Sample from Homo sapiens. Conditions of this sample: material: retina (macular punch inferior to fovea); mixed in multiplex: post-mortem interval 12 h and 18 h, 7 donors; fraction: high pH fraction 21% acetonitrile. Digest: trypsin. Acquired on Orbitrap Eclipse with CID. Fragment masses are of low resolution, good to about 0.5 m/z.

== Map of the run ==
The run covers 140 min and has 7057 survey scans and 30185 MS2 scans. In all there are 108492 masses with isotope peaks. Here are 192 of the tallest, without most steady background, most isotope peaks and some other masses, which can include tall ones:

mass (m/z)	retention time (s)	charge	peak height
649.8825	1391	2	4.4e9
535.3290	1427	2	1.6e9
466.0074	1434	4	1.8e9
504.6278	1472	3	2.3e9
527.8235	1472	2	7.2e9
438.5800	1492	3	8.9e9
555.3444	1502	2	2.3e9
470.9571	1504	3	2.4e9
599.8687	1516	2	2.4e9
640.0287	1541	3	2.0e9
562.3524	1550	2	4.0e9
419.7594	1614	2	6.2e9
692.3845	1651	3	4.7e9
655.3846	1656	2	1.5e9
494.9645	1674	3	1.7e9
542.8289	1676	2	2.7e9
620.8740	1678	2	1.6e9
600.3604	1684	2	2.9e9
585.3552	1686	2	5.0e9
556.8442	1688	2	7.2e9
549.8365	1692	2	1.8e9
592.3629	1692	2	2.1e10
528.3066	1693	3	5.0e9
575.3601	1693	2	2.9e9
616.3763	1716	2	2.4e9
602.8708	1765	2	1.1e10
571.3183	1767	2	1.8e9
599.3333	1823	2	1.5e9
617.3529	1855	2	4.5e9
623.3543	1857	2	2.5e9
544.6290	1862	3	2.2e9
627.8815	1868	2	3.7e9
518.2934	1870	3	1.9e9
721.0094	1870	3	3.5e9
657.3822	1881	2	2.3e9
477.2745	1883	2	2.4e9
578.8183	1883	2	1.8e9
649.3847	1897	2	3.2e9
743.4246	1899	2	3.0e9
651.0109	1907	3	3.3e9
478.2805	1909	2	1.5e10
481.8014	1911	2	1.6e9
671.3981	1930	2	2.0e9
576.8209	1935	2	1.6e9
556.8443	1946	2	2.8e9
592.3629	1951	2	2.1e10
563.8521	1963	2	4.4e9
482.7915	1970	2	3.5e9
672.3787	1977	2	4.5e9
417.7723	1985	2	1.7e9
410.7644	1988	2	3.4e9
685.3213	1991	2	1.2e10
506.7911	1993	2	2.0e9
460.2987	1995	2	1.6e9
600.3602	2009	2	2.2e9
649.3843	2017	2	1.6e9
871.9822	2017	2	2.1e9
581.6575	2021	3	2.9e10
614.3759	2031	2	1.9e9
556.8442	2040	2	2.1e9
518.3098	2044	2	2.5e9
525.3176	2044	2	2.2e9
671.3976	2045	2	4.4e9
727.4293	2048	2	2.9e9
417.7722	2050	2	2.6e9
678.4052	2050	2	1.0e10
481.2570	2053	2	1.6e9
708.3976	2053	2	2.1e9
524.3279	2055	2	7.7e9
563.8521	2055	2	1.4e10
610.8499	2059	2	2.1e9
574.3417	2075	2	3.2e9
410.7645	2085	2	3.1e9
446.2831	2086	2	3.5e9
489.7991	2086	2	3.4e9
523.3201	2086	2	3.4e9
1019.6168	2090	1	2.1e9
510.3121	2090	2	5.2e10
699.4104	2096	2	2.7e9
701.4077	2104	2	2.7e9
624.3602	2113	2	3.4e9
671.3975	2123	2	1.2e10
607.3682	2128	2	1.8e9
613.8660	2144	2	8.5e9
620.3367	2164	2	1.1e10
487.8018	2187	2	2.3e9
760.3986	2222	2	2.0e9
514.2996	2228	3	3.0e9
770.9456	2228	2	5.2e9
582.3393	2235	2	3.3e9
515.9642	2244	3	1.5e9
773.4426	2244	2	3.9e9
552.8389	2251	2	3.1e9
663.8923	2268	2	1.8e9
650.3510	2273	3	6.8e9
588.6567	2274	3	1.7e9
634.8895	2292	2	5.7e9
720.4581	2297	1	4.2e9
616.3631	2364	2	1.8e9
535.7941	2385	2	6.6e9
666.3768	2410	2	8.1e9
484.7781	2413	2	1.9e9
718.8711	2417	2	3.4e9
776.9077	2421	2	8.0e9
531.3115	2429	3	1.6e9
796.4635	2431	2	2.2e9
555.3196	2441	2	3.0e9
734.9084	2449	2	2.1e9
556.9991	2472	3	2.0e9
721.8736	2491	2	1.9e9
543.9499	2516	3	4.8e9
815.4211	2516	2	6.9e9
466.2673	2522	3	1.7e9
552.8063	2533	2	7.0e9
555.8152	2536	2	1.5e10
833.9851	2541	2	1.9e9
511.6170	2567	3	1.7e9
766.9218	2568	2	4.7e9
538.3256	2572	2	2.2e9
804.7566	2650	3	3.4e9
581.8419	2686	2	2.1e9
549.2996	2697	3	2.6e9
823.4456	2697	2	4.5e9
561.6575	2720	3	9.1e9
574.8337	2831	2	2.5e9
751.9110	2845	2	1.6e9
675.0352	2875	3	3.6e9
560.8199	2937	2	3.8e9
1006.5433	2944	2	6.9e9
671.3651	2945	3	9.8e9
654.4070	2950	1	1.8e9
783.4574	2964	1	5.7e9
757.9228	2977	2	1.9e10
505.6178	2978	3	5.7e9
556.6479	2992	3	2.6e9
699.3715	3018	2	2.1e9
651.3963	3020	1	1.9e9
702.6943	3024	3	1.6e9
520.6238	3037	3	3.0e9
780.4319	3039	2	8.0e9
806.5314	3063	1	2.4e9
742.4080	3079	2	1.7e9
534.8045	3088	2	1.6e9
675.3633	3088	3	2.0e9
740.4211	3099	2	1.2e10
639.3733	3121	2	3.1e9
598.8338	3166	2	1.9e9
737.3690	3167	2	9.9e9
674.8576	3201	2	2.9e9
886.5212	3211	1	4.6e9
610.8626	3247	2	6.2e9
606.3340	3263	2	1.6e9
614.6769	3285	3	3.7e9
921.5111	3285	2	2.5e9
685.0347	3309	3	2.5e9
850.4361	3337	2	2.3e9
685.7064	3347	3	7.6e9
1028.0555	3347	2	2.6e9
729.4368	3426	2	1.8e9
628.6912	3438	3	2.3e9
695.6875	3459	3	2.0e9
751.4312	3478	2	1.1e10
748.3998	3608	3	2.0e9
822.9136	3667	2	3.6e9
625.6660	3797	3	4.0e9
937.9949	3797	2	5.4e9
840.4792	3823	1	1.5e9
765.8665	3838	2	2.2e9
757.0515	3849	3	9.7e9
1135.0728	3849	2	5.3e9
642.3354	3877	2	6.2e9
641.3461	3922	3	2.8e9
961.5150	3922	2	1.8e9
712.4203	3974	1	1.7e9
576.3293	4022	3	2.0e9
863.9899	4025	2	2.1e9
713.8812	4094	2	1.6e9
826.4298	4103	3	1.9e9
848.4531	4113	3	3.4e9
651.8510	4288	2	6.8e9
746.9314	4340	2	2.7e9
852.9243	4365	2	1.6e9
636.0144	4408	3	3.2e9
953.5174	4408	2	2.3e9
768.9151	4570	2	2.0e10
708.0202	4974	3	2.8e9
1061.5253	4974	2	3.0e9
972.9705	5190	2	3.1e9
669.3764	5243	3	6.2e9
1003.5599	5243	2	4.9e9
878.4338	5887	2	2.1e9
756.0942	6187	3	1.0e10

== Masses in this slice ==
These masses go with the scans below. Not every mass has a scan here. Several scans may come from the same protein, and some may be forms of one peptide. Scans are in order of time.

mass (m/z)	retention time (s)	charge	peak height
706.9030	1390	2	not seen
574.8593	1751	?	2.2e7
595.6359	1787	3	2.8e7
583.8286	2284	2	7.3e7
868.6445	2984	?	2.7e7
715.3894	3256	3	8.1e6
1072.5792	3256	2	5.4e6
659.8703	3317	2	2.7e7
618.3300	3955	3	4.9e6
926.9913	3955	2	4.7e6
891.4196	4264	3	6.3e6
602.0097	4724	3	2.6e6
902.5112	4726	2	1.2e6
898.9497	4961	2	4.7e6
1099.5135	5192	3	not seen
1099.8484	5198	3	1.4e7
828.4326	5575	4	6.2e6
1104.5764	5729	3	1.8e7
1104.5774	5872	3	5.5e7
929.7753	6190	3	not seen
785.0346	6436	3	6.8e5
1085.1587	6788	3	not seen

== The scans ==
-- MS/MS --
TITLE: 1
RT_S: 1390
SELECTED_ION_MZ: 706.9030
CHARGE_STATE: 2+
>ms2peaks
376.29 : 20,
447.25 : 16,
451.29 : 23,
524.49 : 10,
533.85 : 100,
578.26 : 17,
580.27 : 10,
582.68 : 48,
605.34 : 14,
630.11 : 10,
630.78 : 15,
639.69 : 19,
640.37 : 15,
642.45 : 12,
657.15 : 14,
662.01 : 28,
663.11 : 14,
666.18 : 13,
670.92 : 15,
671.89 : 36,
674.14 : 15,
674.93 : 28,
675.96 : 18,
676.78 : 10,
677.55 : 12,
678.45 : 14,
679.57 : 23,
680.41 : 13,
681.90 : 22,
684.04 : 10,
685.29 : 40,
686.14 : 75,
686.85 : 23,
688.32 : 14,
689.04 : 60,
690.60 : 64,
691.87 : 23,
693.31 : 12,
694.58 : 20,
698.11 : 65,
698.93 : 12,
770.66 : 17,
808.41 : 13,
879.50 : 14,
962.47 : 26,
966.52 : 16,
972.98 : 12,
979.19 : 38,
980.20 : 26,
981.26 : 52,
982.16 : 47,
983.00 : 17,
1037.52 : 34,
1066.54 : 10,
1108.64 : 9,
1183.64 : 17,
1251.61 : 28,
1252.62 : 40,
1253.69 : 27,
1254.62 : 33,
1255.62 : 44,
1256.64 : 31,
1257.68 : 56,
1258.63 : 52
Peptide call: [TMTpro]-AASANNEK[TMTpro]
Estimated confidence: 0.99
Matched peaks: 376.29 = b1, 447.25 = b2, 451.29 = y1, 580.27 = y2, 605.34 = b4, 694.58 = y3, 698.11 = prec-H2O(2+), 808.41 = y4, 879.50 = y5, 962.47 = b7, 966.52 = y6, 1037.52 = y7

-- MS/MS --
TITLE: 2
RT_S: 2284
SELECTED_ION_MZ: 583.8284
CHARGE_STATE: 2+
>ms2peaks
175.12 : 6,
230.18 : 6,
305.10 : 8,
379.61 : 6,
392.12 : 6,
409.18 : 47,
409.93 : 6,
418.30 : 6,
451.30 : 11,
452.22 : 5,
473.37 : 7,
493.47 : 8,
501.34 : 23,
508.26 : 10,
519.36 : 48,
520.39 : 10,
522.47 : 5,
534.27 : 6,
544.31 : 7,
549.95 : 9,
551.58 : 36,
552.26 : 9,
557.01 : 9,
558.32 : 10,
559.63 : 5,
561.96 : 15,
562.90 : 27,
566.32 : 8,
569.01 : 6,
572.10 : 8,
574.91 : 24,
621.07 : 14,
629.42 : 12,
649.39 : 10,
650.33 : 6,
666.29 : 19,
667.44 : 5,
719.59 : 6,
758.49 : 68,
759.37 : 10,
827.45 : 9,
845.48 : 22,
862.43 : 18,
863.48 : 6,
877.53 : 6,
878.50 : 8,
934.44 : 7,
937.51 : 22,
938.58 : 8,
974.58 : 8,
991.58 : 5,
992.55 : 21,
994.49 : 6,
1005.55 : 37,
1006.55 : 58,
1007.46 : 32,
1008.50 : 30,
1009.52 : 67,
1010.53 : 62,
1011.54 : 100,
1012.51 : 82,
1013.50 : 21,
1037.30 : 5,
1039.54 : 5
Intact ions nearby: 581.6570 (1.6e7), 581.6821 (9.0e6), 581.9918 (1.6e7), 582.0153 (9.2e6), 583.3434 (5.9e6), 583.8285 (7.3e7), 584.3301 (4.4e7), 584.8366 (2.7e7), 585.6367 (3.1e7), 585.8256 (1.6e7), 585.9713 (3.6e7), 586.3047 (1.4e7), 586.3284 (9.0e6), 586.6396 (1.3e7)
Peptide call: [TMTpro]-PVGAESFR
Estimated confidence: 0.99
Matched peaks: 175.12 = y1, 305.10 = y5(2+) or y2-NH3, 392.12 = y3-NH3, 409.18 = y3, 473.37 = a2, 501.34 = b2, 558.32 = b3, 574.91 = prec-H2O(2+), 629.42 = b4, 649.39 = y6-NH3, 666.29 = y6, 667.44 = y6 iso1, 758.49 = b5, 759.37 = b5 iso1, 827.45 = b6-H2O, 845.48 = b6, 974.58 = b7-H2O, 992.55 = b7

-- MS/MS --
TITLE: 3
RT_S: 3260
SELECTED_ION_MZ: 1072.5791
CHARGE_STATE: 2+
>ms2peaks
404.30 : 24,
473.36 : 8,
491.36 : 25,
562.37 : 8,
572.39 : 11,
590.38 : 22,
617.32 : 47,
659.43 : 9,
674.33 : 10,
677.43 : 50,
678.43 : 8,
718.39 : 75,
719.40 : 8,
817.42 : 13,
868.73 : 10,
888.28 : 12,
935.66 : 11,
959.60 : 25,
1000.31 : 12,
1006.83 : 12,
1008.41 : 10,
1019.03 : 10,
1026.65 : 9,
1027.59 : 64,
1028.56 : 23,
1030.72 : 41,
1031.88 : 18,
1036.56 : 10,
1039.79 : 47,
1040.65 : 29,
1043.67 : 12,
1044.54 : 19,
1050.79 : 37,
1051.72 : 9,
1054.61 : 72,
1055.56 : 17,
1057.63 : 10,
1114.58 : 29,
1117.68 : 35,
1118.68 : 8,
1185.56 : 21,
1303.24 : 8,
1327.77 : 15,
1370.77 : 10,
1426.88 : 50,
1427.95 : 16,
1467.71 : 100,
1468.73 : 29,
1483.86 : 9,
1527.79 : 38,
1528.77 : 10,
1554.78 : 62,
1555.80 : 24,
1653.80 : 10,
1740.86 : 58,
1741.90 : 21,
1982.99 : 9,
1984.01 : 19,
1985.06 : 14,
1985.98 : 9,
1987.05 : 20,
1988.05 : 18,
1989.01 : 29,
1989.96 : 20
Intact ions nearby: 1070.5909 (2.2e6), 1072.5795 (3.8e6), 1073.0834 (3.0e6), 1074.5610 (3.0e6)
Peptide call: [TMTpro]-VSVSPGQASPLVTPEESR
Estimated confidence: 0.99
Matched peaks: 404.30 = b1, 473.36 = b2-H2O, 491.36 = b2, 562.37 = a3, 572.39 = b3-H2O, 590.38 = b3, 617.32 = y5, 659.43 = b4-H2O, 677.43 = b4, 678.43 = b4 iso1, 718.39 = y6, 719.40 = y6 iso1, 817.42 = y7, 959.60 = b7, 1027.59 = y9, 1028.56 = y9 iso1, 1030.72 = b8, 1031.88 = b8 iso1, 1114.58 = y10, 1117.68 = b9, 1118.68 = b9 iso1, 1185.56 = y11, 1327.77 = b11, 1370.77 = y13, 1426.88 = b12, 1427.95 = b12 iso1, 1467.71 = y14, 1468.73 = y14 iso1, 1527.79 = b13, 1528.77 = b13 iso1, 1554.78 = y15, 1555.80 = y15 iso1, 1653.80 = y16, 1740.86 = y17, 1741.90 = y17 iso1

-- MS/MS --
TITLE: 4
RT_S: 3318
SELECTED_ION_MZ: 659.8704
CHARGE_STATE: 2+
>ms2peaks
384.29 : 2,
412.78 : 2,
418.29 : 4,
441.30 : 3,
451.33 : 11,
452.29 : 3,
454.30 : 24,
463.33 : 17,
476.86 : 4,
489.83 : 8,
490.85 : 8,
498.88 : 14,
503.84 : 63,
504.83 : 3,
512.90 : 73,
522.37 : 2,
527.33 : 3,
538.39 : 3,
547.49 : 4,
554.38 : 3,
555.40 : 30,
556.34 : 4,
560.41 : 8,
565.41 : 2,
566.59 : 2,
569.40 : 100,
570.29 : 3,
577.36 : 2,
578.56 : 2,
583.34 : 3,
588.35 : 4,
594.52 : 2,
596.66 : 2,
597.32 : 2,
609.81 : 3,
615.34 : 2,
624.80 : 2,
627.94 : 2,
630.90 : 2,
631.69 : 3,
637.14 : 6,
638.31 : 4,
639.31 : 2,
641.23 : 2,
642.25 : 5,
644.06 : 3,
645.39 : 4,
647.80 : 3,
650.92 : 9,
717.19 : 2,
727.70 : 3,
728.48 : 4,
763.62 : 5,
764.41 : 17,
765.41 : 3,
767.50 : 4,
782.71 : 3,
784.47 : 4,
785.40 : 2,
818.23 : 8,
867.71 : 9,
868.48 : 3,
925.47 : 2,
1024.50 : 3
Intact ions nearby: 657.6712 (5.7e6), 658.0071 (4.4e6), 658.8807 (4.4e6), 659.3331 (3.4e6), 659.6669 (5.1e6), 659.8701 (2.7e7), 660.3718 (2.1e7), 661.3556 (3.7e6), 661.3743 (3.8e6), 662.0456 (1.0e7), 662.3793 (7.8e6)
Peptide call: [TMTpro]-LHPDGTVLY
Estimated confidence: 0.99
Matched peaks: 418.29 = b1, 451.33 = y8(2+), 463.33 = b6(2+), 503.84 = b7-H2O(2+), 512.90 = b7(2+), 527.33 = a2, 555.40 = b2, 556.34 = b2 iso1, 569.40 = b8(2+), 650.92 = prec-H2O(2+), 764.41 = y7, 765.41 = y7 iso1, 767.50 = b4, 925.47 = b6, 1024.50 = b7

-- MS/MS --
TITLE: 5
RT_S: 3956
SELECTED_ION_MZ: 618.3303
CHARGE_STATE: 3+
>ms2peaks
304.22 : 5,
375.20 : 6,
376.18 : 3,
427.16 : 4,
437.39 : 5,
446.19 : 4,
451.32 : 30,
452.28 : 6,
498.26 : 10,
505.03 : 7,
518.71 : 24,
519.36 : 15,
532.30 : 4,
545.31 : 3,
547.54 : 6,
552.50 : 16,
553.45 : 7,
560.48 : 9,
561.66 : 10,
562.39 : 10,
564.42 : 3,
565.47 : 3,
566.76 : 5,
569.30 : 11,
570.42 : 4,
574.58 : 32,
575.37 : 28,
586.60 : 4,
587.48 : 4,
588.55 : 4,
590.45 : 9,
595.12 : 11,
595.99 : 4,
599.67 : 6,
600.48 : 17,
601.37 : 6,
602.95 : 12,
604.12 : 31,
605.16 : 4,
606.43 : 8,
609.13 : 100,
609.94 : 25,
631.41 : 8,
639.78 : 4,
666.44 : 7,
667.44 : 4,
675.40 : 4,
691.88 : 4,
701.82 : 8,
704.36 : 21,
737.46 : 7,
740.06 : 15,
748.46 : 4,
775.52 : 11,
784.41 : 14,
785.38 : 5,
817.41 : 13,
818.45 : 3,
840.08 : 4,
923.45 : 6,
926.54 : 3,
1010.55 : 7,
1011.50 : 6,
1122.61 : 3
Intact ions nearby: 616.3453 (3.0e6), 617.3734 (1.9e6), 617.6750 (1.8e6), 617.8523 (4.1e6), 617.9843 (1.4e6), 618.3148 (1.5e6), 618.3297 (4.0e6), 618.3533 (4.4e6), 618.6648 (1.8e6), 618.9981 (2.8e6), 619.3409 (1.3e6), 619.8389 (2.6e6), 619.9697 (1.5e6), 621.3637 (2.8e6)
Peptide call: [TMTpro]-AVGVQNYLEEAAER
Estimated confidence: 0.90
Matched peaks: 304.22 = y2, 375.20 = y3, 446.19 = y4, 518.71 = b7(2+), 532.30 = b3, 602.95 = y10-H2O(2+), 631.41 = b4, 704.36 = y6, 775.52 = b12(2+), 817.41 = y7, 818.45 = y7 iso1, 840.08 = b13(2+)

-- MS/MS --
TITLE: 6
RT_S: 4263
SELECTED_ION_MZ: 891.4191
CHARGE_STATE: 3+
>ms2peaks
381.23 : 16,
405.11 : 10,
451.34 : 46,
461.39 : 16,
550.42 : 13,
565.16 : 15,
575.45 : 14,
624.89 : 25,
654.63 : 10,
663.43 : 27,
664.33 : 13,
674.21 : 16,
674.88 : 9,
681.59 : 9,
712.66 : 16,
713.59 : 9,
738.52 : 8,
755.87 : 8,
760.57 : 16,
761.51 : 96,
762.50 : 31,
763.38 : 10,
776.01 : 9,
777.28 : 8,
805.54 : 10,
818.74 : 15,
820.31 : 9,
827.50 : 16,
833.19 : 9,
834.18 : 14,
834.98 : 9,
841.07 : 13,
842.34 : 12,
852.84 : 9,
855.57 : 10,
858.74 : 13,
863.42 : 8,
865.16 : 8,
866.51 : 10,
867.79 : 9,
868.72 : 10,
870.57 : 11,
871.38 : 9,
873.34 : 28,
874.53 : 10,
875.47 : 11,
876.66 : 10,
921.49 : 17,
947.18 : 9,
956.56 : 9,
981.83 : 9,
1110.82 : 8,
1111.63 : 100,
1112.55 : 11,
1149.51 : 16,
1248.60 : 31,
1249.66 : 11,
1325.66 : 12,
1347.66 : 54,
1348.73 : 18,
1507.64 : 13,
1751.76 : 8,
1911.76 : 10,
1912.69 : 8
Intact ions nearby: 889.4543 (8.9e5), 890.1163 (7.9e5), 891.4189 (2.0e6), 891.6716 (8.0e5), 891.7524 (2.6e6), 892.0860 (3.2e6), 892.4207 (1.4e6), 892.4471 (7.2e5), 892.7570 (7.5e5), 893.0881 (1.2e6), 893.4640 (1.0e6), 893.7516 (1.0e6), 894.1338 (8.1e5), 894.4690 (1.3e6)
Peptide call: [TMTpro]-FQMT[Phospho]QEVVC[Carbamidomethyl]DEC[Carbamidomethyl]PNVK[TMTpro]
Estimated confidence: 0.90
Matched peaks: 381.23 = y4(2+), 451.34 = y1, 461.39 = y5(2+), 550.42 = y2, 575.45 = b6(2+), 663.43 = y8(2+), 674.21 = b8(2+), 761.51 = y4, 858.74 = prec-H3PO4(3+), 875.47 = b4-NH3, 921.49 = y5, 956.56 = b12(2+), 981.83 = y13(2+), 1110.82 = y15(2+), 1111.63 = b15(2+), 1149.51 = b6, 1248.60 = b7, 1325.66 = y8, 1347.66 = b8, 1348.73 = b8 iso1, 1507.64 = b9, 1751.76 = b11, 1911.76 = b12, 1912.69 = b12 iso1

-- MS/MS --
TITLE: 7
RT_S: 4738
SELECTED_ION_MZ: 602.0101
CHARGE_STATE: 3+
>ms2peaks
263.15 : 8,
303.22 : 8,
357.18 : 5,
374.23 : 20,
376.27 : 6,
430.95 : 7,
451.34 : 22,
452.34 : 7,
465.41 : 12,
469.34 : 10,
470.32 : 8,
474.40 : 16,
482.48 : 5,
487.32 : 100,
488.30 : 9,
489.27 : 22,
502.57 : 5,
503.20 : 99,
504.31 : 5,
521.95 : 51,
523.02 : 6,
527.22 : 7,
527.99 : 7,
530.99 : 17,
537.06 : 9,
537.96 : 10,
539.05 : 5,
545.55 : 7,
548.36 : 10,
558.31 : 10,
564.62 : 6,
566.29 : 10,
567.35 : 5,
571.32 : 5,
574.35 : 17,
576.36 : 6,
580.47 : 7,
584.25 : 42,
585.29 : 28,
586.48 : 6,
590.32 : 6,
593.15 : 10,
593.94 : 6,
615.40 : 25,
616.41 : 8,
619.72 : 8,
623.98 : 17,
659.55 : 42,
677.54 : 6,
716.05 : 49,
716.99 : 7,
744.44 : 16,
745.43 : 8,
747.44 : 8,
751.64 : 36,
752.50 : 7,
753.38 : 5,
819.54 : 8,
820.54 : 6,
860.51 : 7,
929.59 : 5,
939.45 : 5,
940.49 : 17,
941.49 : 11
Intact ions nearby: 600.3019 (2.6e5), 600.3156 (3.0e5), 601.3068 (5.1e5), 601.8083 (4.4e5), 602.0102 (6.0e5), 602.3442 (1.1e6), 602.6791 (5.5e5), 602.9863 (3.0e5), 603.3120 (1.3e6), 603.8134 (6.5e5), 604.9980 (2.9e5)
Peptide call: [TMTpro]-EAEILSLEGAIAQR
Estimated confidence: 0.99
Matched peaks: 303.22 = y2, 357.18 = y3-NH3, 374.23 = y3, 469.34 = y4-H2O, 474.40 = b6(2+), 487.32 = y4, 488.30 = y4 iso1, 521.95 = b7-H2O(2+), 530.99 = b7(2+), 558.31 = y5, 615.40 = y6, 623.98 = b9(2+), 659.55 = b10(2+), 716.05 = b11(2+), 744.44 = y7, 745.43 = y7 iso1, 747.44 = b4, 751.64 = b12(2+), 860.51 = b5, 929.59 = b6-H2O

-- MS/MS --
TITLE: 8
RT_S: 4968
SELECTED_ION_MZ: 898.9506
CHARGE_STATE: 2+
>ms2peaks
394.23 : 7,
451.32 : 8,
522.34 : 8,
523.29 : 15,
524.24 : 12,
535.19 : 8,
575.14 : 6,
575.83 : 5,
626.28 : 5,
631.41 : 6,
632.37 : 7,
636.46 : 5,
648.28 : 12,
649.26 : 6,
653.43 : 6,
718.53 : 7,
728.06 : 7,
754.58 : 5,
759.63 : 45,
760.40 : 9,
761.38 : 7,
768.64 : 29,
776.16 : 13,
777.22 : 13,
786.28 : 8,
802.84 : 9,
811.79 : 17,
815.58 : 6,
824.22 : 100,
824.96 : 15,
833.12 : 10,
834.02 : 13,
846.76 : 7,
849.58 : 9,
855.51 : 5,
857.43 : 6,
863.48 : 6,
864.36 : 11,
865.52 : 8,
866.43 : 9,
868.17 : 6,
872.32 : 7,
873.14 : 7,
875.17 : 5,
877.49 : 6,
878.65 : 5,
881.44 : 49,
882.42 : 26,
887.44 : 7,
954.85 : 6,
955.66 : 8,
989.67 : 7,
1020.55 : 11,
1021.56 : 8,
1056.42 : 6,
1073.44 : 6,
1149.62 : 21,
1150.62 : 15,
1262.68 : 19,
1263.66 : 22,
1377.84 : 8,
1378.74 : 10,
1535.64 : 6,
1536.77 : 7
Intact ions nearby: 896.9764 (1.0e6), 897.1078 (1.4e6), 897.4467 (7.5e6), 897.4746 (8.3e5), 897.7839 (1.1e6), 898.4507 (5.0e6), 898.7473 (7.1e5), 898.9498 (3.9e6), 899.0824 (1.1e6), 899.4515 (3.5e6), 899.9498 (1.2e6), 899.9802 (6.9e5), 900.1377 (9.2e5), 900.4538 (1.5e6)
Peptide call: [TMTpro]-LDNLM[Oxidation]LELDGTEN
Estimated confidence: 0.99
Matched peaks: 535.19 = y5, 648.28 = y6, 649.26 = y6 iso1, 760.40 = b4, 872.32 = y8-H2O, 1020.55 = b6, 1021.56 = b6 iso1, 1149.62 = b7, 1262.68 = b8, 1377.84 = b9, 1535.64 = b11

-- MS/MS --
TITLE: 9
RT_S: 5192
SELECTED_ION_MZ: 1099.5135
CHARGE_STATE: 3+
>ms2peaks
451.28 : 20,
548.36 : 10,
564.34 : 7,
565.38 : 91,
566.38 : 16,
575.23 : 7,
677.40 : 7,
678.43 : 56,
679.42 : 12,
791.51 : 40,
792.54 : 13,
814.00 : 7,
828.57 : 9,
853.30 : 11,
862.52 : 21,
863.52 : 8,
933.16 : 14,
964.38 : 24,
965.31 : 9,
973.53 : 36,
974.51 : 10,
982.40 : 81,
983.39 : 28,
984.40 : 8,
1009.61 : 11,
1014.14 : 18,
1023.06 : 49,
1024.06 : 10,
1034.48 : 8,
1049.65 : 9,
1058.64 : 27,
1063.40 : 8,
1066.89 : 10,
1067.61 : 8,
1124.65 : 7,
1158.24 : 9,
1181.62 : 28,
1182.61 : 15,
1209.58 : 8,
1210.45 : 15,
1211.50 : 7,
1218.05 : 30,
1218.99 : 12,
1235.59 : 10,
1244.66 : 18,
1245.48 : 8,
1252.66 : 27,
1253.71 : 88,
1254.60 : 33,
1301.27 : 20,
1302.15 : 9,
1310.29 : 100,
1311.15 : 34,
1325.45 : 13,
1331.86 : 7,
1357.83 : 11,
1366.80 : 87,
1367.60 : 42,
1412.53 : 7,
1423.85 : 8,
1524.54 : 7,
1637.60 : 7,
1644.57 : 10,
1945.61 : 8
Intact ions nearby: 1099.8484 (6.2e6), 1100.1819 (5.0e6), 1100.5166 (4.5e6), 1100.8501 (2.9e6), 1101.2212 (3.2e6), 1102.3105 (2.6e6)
Peptide call: [TMTpro]-GSC[Carbamidomethyl]EDEPMDSTMDDAVAGDFALINK[TMTpro]
Estimated confidence: 0.99
Matched peaks: 451.28 = y1, 548.36 = y2-NH3, 565.38 = y2, 566.38 = y2 iso1, 678.43 = y3, 679.42 = y3 iso1, 791.51 = y4, 792.54 = y4 iso1, 814.00 = b12-H2O(2+), 853.30 = b5, 862.52 = y5, 863.52 = y5 iso1, 964.38 = b6-H2O or b15-H2O(2+), 973.53 = b15(2+), 982.40 = b6, 983.39 = b6 iso1, 1009.61 = y6, 1014.14 = b16-H2O(2+), 1023.06 = b16(2+), 1049.65 = b17-H2O(2+), 1058.64 = b17(2+), 1124.65 = y7, 1158.24 = y19(2+), 1181.62 = y8, 1182.61 = y8 iso1, 1210.45 = b8, 1211.50 = b8 iso1, 1218.05 = b20(2+), 1235.59 = y9-NH3, 1244.66 = b21-H2O(2+), 1252.66 = y9, 1253.71 = b21(2+), 1301.27 = b22-H2O(2+), 1310.29 = b22(2+), 1325.45 = b9, 1357.83 = b23-H2O(2+), 1366.80 = b23(2+), 1412.53 = b10, 1423.85 = b24(2+), 1644.57 = b12, 1945.61 = b15

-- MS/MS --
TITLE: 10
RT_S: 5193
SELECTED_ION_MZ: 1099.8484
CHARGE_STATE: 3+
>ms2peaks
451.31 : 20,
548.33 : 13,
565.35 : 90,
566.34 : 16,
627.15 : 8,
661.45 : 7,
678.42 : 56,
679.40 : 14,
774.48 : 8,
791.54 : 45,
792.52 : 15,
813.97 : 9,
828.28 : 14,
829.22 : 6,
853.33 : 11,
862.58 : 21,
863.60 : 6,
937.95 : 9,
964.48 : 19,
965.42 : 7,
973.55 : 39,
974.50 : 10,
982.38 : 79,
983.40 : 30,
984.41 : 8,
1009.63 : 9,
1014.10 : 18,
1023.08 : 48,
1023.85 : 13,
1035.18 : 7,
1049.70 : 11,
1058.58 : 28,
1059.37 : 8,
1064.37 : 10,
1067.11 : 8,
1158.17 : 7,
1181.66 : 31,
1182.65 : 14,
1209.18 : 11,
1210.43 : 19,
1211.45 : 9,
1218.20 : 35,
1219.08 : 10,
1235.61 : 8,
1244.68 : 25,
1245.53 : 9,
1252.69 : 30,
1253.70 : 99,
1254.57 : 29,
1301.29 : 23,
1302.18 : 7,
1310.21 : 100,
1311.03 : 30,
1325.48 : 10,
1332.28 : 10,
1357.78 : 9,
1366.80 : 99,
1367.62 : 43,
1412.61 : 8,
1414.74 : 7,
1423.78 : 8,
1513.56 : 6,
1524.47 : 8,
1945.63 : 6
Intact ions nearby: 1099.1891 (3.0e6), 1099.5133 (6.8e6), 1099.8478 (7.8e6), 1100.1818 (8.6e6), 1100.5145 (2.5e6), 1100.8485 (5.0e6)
Peptide call: [TMTpro]-GSC[Carbamidomethyl]EDEPMDSTMDDAVAGDFALINK[TMTpro] as its M+1 isotope
Estimated confidence: 0.99
Matched peaks: 451.31 = y1, 548.33 = y2-NH3, 565.35 = y2, 566.34 = y2 iso1, 627.15 = y9(2+), 661.45 = y3-NH3, 678.42 = y3, 679.40 = y3 iso1, 774.48 = y4-NH3, 791.54 = y4, 792.52 = y4 iso1, 813.97 = b12-H2O(2+), 853.33 = b5, 862.58 = y5, 863.60 = y5 iso1, 937.95 = b14(2+), 964.48 = b15-H2O(2+) or b6-H2O, 973.55 = b15(2+), 982.38 = b6, 983.40 = b6 iso1, 1009.63 = y6, 1014.10 = b16-H2O(2+), 1023.08 = b16(2+), 1035.18 = y17-H2O(2+), 1049.70 = b17-H2O(2+), 1058.58 = b17(2+), 1158.17 = y19(2+), 1181.66 = y8, 1182.65 = y8 iso1, 1209.18 = b20-H2O(2+), 1210.43 = b8, 1211.45 = b8 iso1, 1218.20 = b20(2+), 1235.61 = y9-NH3, 1244.68 = b21-H2O(2+), 1252.69 = y9, 1253.70 = b21(2+), 1301.29 = b22-H2O(2+), 1310.21 = b22(2+), 1325.48 = b9, 1357.78 = b23-H2O(2+), 1366.80 = b23(2+), 1412.61 = b10, 1414.74 = b24-H2O(2+), 1423.78 = b24(2+), 1513.56 = b11, 1945.63 = b15

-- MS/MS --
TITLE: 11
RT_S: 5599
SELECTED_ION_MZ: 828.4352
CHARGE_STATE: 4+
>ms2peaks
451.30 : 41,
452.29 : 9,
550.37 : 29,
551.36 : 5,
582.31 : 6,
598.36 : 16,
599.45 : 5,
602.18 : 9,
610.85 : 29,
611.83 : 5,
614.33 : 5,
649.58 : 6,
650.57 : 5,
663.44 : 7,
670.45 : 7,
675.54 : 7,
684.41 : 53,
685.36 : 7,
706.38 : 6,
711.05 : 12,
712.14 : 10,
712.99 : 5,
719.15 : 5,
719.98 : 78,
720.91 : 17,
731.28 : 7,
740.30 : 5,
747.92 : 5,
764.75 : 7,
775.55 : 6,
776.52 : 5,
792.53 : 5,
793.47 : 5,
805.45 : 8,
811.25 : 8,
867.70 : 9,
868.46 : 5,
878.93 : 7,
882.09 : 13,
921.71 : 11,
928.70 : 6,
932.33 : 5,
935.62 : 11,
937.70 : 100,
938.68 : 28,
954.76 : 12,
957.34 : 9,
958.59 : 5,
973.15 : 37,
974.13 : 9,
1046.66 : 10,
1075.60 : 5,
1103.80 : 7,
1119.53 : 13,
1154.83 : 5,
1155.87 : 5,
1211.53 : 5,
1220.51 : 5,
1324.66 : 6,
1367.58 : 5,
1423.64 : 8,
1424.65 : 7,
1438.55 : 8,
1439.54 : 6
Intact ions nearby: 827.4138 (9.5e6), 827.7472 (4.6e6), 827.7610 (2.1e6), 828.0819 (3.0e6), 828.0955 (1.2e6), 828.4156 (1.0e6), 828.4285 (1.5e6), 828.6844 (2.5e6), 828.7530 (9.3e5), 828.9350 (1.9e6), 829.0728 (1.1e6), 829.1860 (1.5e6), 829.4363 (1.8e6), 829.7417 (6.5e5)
Peptide call: [TMTpro]-DATNVGDEGGFAPNILENSEALELVK[TMTpro]
Estimated confidence: 0.90
Matched peaks: 451.30 = y1, 452.29 = y1 iso1, 550.37 = y2, 551.36 = y2 iso1, 610.85 = b10(2+), 663.44 = y3, 684.41 = b11(2+), 706.38 = b4, 719.98 = b12(2+), 792.53 = y4, 805.45 = b5, 882.09 = b15(2+), 958.59 = y6-H2O, 1220.51 = b10, 1324.66 = b23(2+), 1367.58 = b11, 1438.55 = b12, 1439.54 = b12 iso1

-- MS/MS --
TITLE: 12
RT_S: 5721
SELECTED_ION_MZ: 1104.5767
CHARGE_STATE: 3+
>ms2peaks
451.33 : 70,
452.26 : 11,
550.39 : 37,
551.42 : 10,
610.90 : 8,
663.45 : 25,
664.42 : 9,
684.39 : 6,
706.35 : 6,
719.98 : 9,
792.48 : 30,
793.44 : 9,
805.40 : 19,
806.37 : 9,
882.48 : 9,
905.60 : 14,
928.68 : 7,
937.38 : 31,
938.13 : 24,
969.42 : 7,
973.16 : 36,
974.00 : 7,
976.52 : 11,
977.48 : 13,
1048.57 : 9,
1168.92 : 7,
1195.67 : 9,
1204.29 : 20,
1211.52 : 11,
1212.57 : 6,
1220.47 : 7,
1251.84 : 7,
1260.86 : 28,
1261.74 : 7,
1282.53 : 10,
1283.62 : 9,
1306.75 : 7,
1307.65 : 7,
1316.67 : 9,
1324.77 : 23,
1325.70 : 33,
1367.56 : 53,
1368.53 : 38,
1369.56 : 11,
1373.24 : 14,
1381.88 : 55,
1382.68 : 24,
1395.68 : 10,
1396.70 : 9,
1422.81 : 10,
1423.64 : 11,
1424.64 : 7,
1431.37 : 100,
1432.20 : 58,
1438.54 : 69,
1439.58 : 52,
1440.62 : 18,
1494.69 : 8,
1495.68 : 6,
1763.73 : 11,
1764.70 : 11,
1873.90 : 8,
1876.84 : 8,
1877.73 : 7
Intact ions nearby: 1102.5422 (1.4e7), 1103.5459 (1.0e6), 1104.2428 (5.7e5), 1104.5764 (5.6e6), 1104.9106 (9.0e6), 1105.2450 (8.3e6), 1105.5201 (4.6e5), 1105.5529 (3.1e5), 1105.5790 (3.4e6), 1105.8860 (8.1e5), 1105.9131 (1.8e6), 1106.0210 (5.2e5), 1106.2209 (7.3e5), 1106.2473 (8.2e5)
Compared with scan 11, the neutral mass is about 1.00 Da heavier. Recurring here: that scan's b11(2+), b12, b12(2+), b15(2+), y1, y2, y3 and y4.
Peptide call: [TMTpro]-DATNVGDEGGFAPN[Deamidated]ILENSEALELVK[TMTpro]
Estimated confidence: 0.80
Other contenders: [TMTpro]-DATNVGDEGGFAPNILEN[Deamidated]SEALELVK[TMTpro] (0.15)
Localization is not certain.
Matched peaks, assuming the first: 451.33 = y1, 452.26 = y1 iso1, 550.39 = y2, 551.42 = y2 iso1, 610.90 = b10(2+), 663.45 = y3, 664.42 = y3 iso1, 684.39 = b11(2+), 706.35 = b4, 719.98 = b12(2+), 792.48 = y4, 793.44 = y4 iso1, 805.40 = b5, 806.37 = b5 iso1, 882.48 = b15(2+), 905.60 = y5, 928.68 = y14-H2O(2+), 937.38 = y14(2+), 973.16 = y15(2+), 976.52 = y6, 977.48 = b7, 1204.29 = b21(2+), 1220.47 = b10, 1251.84 = b22-H2O(2+), 1260.86 = b22(2+), 1306.75 = y9, 1367.56 = b11, 1368.53 = b11 iso1, 1381.88 = b24(2+), 1431.37 = b25(2+), 1438.54 = b12, 1439.58 = b12 iso1, 1763.73 = b15, 1764.70 = b15 iso1, 1873.90 = y14, 1876.84 = b16, 1877.73 = b16 iso1

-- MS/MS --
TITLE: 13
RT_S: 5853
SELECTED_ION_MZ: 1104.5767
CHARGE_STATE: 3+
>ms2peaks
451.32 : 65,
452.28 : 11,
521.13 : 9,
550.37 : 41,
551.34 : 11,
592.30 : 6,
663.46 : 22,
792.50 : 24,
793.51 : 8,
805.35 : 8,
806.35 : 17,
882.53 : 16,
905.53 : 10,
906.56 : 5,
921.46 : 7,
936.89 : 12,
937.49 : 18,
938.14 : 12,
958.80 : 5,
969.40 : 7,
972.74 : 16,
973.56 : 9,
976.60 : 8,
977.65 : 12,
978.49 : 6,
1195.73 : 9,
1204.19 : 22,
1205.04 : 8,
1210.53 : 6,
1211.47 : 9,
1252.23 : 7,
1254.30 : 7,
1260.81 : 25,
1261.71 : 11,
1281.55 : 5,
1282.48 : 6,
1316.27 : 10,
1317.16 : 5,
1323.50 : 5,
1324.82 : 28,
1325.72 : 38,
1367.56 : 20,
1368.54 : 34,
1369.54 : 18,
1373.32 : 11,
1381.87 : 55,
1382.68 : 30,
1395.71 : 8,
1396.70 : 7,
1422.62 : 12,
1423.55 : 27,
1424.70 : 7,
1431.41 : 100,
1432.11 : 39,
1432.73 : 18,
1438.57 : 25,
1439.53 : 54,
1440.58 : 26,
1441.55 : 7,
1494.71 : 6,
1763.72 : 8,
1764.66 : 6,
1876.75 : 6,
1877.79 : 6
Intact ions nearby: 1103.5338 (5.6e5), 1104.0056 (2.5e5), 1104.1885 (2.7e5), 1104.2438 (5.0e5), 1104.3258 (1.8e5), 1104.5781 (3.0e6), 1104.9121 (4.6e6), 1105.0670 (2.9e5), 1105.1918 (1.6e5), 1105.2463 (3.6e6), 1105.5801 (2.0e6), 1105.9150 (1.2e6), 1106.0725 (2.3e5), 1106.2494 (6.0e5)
Relative to scan 11, this peptide measures about 1.00 Da heavier. The peaks in common include scan 11's b15(2+), y1, y2, y3 and y4.
Peptide call: [TMTpro]-DATN[Deamidated]VGDEGGFAPNILENSEALELVK[TMTpro]
Estimated confidence: 0.50
Other contenders: [TMTpro]-DATNVGDEGGFAPN[Deamidated]ILENSEALELVK[TMTpro] (0.30)
Localization is not certain.
Matched peaks, assuming the first: 451.32 = y1, 452.28 = y1 iso1, 550.37 = y2, 551.34 = y2 iso1, 592.30 = b3, 663.46 = y3, 792.50 = y4, 793.51 = y4 iso1, 806.35 = b5, 882.53 = b15(2+), 905.53 = y5, 906.56 = y5 iso1, 937.49 = y14(2+), 972.74 = y15(2+), 976.60 = y6, 978.49 = b7, 1204.19 = b21(2+), 1260.81 = b22(2+), 1316.27 = b23-H2O(2+), 1368.54 = b11, 1369.54 = b11 iso1, 1381.87 = b24(2+), 1422.62 = b12-NH3, 1431.41 = b25(2+), 1439.53 = b12, 1440.58 = b12 iso1, 1763.72 = b15, 1764.66 = b15 iso1

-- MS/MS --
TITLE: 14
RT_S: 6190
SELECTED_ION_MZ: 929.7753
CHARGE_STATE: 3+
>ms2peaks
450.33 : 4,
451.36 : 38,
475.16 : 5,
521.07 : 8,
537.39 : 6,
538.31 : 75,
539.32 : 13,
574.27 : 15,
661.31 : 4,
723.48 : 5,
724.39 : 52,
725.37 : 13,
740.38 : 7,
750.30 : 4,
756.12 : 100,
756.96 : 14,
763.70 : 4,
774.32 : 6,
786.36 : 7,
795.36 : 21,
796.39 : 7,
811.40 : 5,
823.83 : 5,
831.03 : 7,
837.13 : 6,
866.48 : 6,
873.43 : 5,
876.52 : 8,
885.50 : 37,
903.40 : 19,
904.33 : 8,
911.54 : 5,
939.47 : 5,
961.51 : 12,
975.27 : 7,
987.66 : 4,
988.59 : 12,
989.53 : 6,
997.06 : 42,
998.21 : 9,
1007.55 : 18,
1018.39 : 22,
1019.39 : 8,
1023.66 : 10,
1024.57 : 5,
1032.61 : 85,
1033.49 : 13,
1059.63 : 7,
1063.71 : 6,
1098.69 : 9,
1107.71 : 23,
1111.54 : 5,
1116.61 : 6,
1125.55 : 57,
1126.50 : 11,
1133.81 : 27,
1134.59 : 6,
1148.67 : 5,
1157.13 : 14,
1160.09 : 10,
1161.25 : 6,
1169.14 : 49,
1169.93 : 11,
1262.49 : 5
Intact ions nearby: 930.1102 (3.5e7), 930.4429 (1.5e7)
Peptide call: DYPVVSIEDPFDQDDWAAWSK[TMTpro]
Estimated confidence: 0.99
Matched peaks: 451.36 = y1, 475.16 = b4, 538.31 = y2, 539.32 = y2 iso1, 574.27 = b5, 661.31 = b6, 724.39 = y3, 725.37 = y3 iso1, 774.32 = b7, 795.36 = y4, 796.39 = y4 iso1, 866.48 = y5, 885.50 = y12(2+), 903.40 = b8, 904.33 = b8 iso1, 961.51 = b16(2+), 997.06 = b17(2+), 1007.55 = y14(2+), 1018.39 = b9, 1019.39 = b9 iso1, 1023.66 = b18-H2O(2+), 1032.61 = b18(2+), 1098.69 = y16-H2O(2+), 1107.71 = y16(2+), 1125.55 = b19(2+), 1157.13 = y17(2+), 1160.09 = b20-H2O(2+), 1169.14 = b20(2+), 1262.49 = b11

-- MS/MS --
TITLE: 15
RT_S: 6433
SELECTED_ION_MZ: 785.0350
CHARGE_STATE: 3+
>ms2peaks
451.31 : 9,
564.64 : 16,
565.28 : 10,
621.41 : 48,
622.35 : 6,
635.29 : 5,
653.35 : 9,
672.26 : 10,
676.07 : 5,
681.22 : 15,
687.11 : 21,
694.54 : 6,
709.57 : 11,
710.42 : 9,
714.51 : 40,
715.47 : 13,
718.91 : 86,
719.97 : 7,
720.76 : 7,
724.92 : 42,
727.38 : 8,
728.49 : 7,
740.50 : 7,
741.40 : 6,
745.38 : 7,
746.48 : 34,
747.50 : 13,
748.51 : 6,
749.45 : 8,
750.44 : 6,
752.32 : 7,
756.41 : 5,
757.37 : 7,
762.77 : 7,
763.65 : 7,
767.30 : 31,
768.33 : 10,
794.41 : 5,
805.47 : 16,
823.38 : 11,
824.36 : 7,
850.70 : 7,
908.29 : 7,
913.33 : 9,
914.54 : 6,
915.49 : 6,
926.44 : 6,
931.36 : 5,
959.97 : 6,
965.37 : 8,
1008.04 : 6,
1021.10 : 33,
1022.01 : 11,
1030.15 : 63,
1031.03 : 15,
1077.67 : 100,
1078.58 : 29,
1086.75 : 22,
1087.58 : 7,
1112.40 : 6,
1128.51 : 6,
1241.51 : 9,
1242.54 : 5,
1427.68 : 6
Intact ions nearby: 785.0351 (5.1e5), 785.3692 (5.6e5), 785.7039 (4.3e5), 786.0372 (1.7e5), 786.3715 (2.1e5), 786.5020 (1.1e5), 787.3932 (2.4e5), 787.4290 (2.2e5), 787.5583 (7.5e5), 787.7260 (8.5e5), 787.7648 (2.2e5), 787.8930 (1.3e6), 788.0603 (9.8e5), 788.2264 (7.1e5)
Peptide call: [TMTpro]-GETDEEYLWC[Carbamidomethyl]IEQTLY
Estimated confidence: 0.90
Matched peaks: 621.41 = b8(2+), 635.29 = y5-H2O, 653.35 = y5, 714.51 = b9(2+), 749.45 = y6-NH3, 794.41 = b10(2+), 926.44 = y7, 965.37 = b6, 1021.10 = b14-H2O(2+), 1030.15 = b14(2+), 1077.67 = b15-H2O(2+), 1086.75 = b15(2+), 1112.40 = y8, 1128.51 = b7, 1241.51 = b8, 1242.54 = b8 iso1, 1427.68 = b9

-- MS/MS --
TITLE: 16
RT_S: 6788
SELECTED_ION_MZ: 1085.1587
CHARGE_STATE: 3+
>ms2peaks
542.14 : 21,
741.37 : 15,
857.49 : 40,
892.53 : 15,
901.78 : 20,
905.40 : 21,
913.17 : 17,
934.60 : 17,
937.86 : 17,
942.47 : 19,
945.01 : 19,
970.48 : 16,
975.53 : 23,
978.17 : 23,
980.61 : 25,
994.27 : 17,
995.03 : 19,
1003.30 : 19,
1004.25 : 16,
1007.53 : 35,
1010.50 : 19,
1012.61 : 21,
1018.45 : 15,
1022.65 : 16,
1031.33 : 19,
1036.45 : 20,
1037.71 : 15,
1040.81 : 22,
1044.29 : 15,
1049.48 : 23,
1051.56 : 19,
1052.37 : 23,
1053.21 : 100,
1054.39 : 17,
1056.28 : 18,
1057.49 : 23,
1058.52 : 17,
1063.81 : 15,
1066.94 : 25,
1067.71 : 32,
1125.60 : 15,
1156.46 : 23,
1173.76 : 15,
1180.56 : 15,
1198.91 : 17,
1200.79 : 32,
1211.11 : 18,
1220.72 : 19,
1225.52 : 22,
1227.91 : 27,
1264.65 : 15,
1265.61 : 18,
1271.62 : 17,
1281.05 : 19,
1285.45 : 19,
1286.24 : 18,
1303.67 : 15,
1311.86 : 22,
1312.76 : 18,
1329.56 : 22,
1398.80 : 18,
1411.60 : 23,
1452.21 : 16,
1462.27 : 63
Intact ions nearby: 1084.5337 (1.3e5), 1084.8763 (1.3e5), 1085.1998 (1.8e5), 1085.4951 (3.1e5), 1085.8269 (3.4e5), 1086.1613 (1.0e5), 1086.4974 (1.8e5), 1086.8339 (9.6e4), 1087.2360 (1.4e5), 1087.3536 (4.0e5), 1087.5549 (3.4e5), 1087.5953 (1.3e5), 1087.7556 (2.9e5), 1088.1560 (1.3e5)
Peptide call: [TMTpro]-DFDFLDVELEDAEGESMDNFNWGVR
Estimated confidence: 0.90
Matched peaks: 857.49 = b12(2+), 892.53 = y7, 942.47 = b5, 1007.53 = y8, 1049.48 = y18(2+) or b16-H2O(2+), 1057.49 = b6, 1156.46 = y20(2+) or b7, 1225.52 = y10, 1398.80 = b9, 1411.60 = y12, 1462.27 = b22(2+)

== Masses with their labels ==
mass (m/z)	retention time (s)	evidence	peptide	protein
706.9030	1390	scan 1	[TMTpro]-AASANNEK[TMTpro]	GABRB2
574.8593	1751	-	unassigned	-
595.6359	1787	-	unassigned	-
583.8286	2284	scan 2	[TMTpro]-PVGAESFR	ENO2
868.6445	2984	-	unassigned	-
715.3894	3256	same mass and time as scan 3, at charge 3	[TMTpro]-VSVSPGQASPLVTPEESR	PUSL1
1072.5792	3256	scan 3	[TMTpro]-VSVSPGQASPLVTPEESR	PUSL1
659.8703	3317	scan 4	[TMTpro]-LHPDGTVLY	GABRB2 (or a close relative)
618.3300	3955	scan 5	[TMTpro]-AVGVQNYLEEAAER	PUSL1
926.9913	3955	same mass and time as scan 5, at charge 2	[TMTpro]-AVGVQNYLEEAAER	PUSL1
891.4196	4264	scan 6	[TMTpro]-FQMT[Phospho]QEVVC[Carbamidomethyl]DEC[Carbamidomethyl]PNVK[TMTpro]	DNAJB11
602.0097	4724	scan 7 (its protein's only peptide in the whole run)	[TMTpro]-EAEILSLEGAIAQR	TRIM56 (rests on one peptide)
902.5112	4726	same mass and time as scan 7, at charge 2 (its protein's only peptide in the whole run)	[TMTpro]-EAEILSLEGAIAQR	TRIM56 (rests on one peptide)
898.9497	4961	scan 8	[TMTpro]-LDNLM[Oxidation]LELDGTEN	ENO2
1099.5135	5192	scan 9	[TMTpro]-GSC[Carbamidomethyl]EDEPMDSTMDDAVAGDFALINK[TMTpro]	ATE1 (or a close relative)
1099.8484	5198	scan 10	[TMTpro]-GSC[Carbamidomethyl]EDEPMDSTMDDAVAGDFALINK[TMTpro] as its M+1 isotope	ATE1 (or a close relative)
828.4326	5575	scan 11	[TMTpro]-DATNVGDEGGFAPNILENSEALELVK[TMTpro]	ENO2
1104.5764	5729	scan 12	[TMTpro]-DATNVGDEGGFAPN[Deamidated]ILENSEALELVK[TMTpro] (site uncertain)	ENO2
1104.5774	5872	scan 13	[TMTpro]-DATN[Deamidated]VGDEGGFAPNILENSEALELVK[TMTpro] (site uncertain)	ENO2
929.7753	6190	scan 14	DYPVVSIEDPFDQDDWAAWSK[TMTpro]	ENO2
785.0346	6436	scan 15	[TMTpro]-GETDEEYLWC[Carbamidomethyl]IEQTLY	AHCY
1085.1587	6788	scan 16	[TMTpro]-DFDFLDVELEDAEGESMDNFNWGVR	FRYL

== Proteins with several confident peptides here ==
- Scans 1 and 4: 2 peptides of Gamma-aminobutyric acid receptor subunit beta-2 (GABRB2, P47870). These scans cover residues 142-150 and 345-352 of its 512 residues. 1 of the peptides could also come from a close relative.
- Scans 2, 8, 11, 12, 13 and 14: 4 peptides of Gamma-enolase (ENO2, P09104). These scans cover residues 90-102, 172-179, 203-228 and 286-306 of its 434 residues.
- Scans 3 and 5: 2 peptides of tRNA pseudouridine synthase-like 1 (PUSL1, Q8N0Z8). These scans cover residues 37-50 and 198-215 of its 303 residues.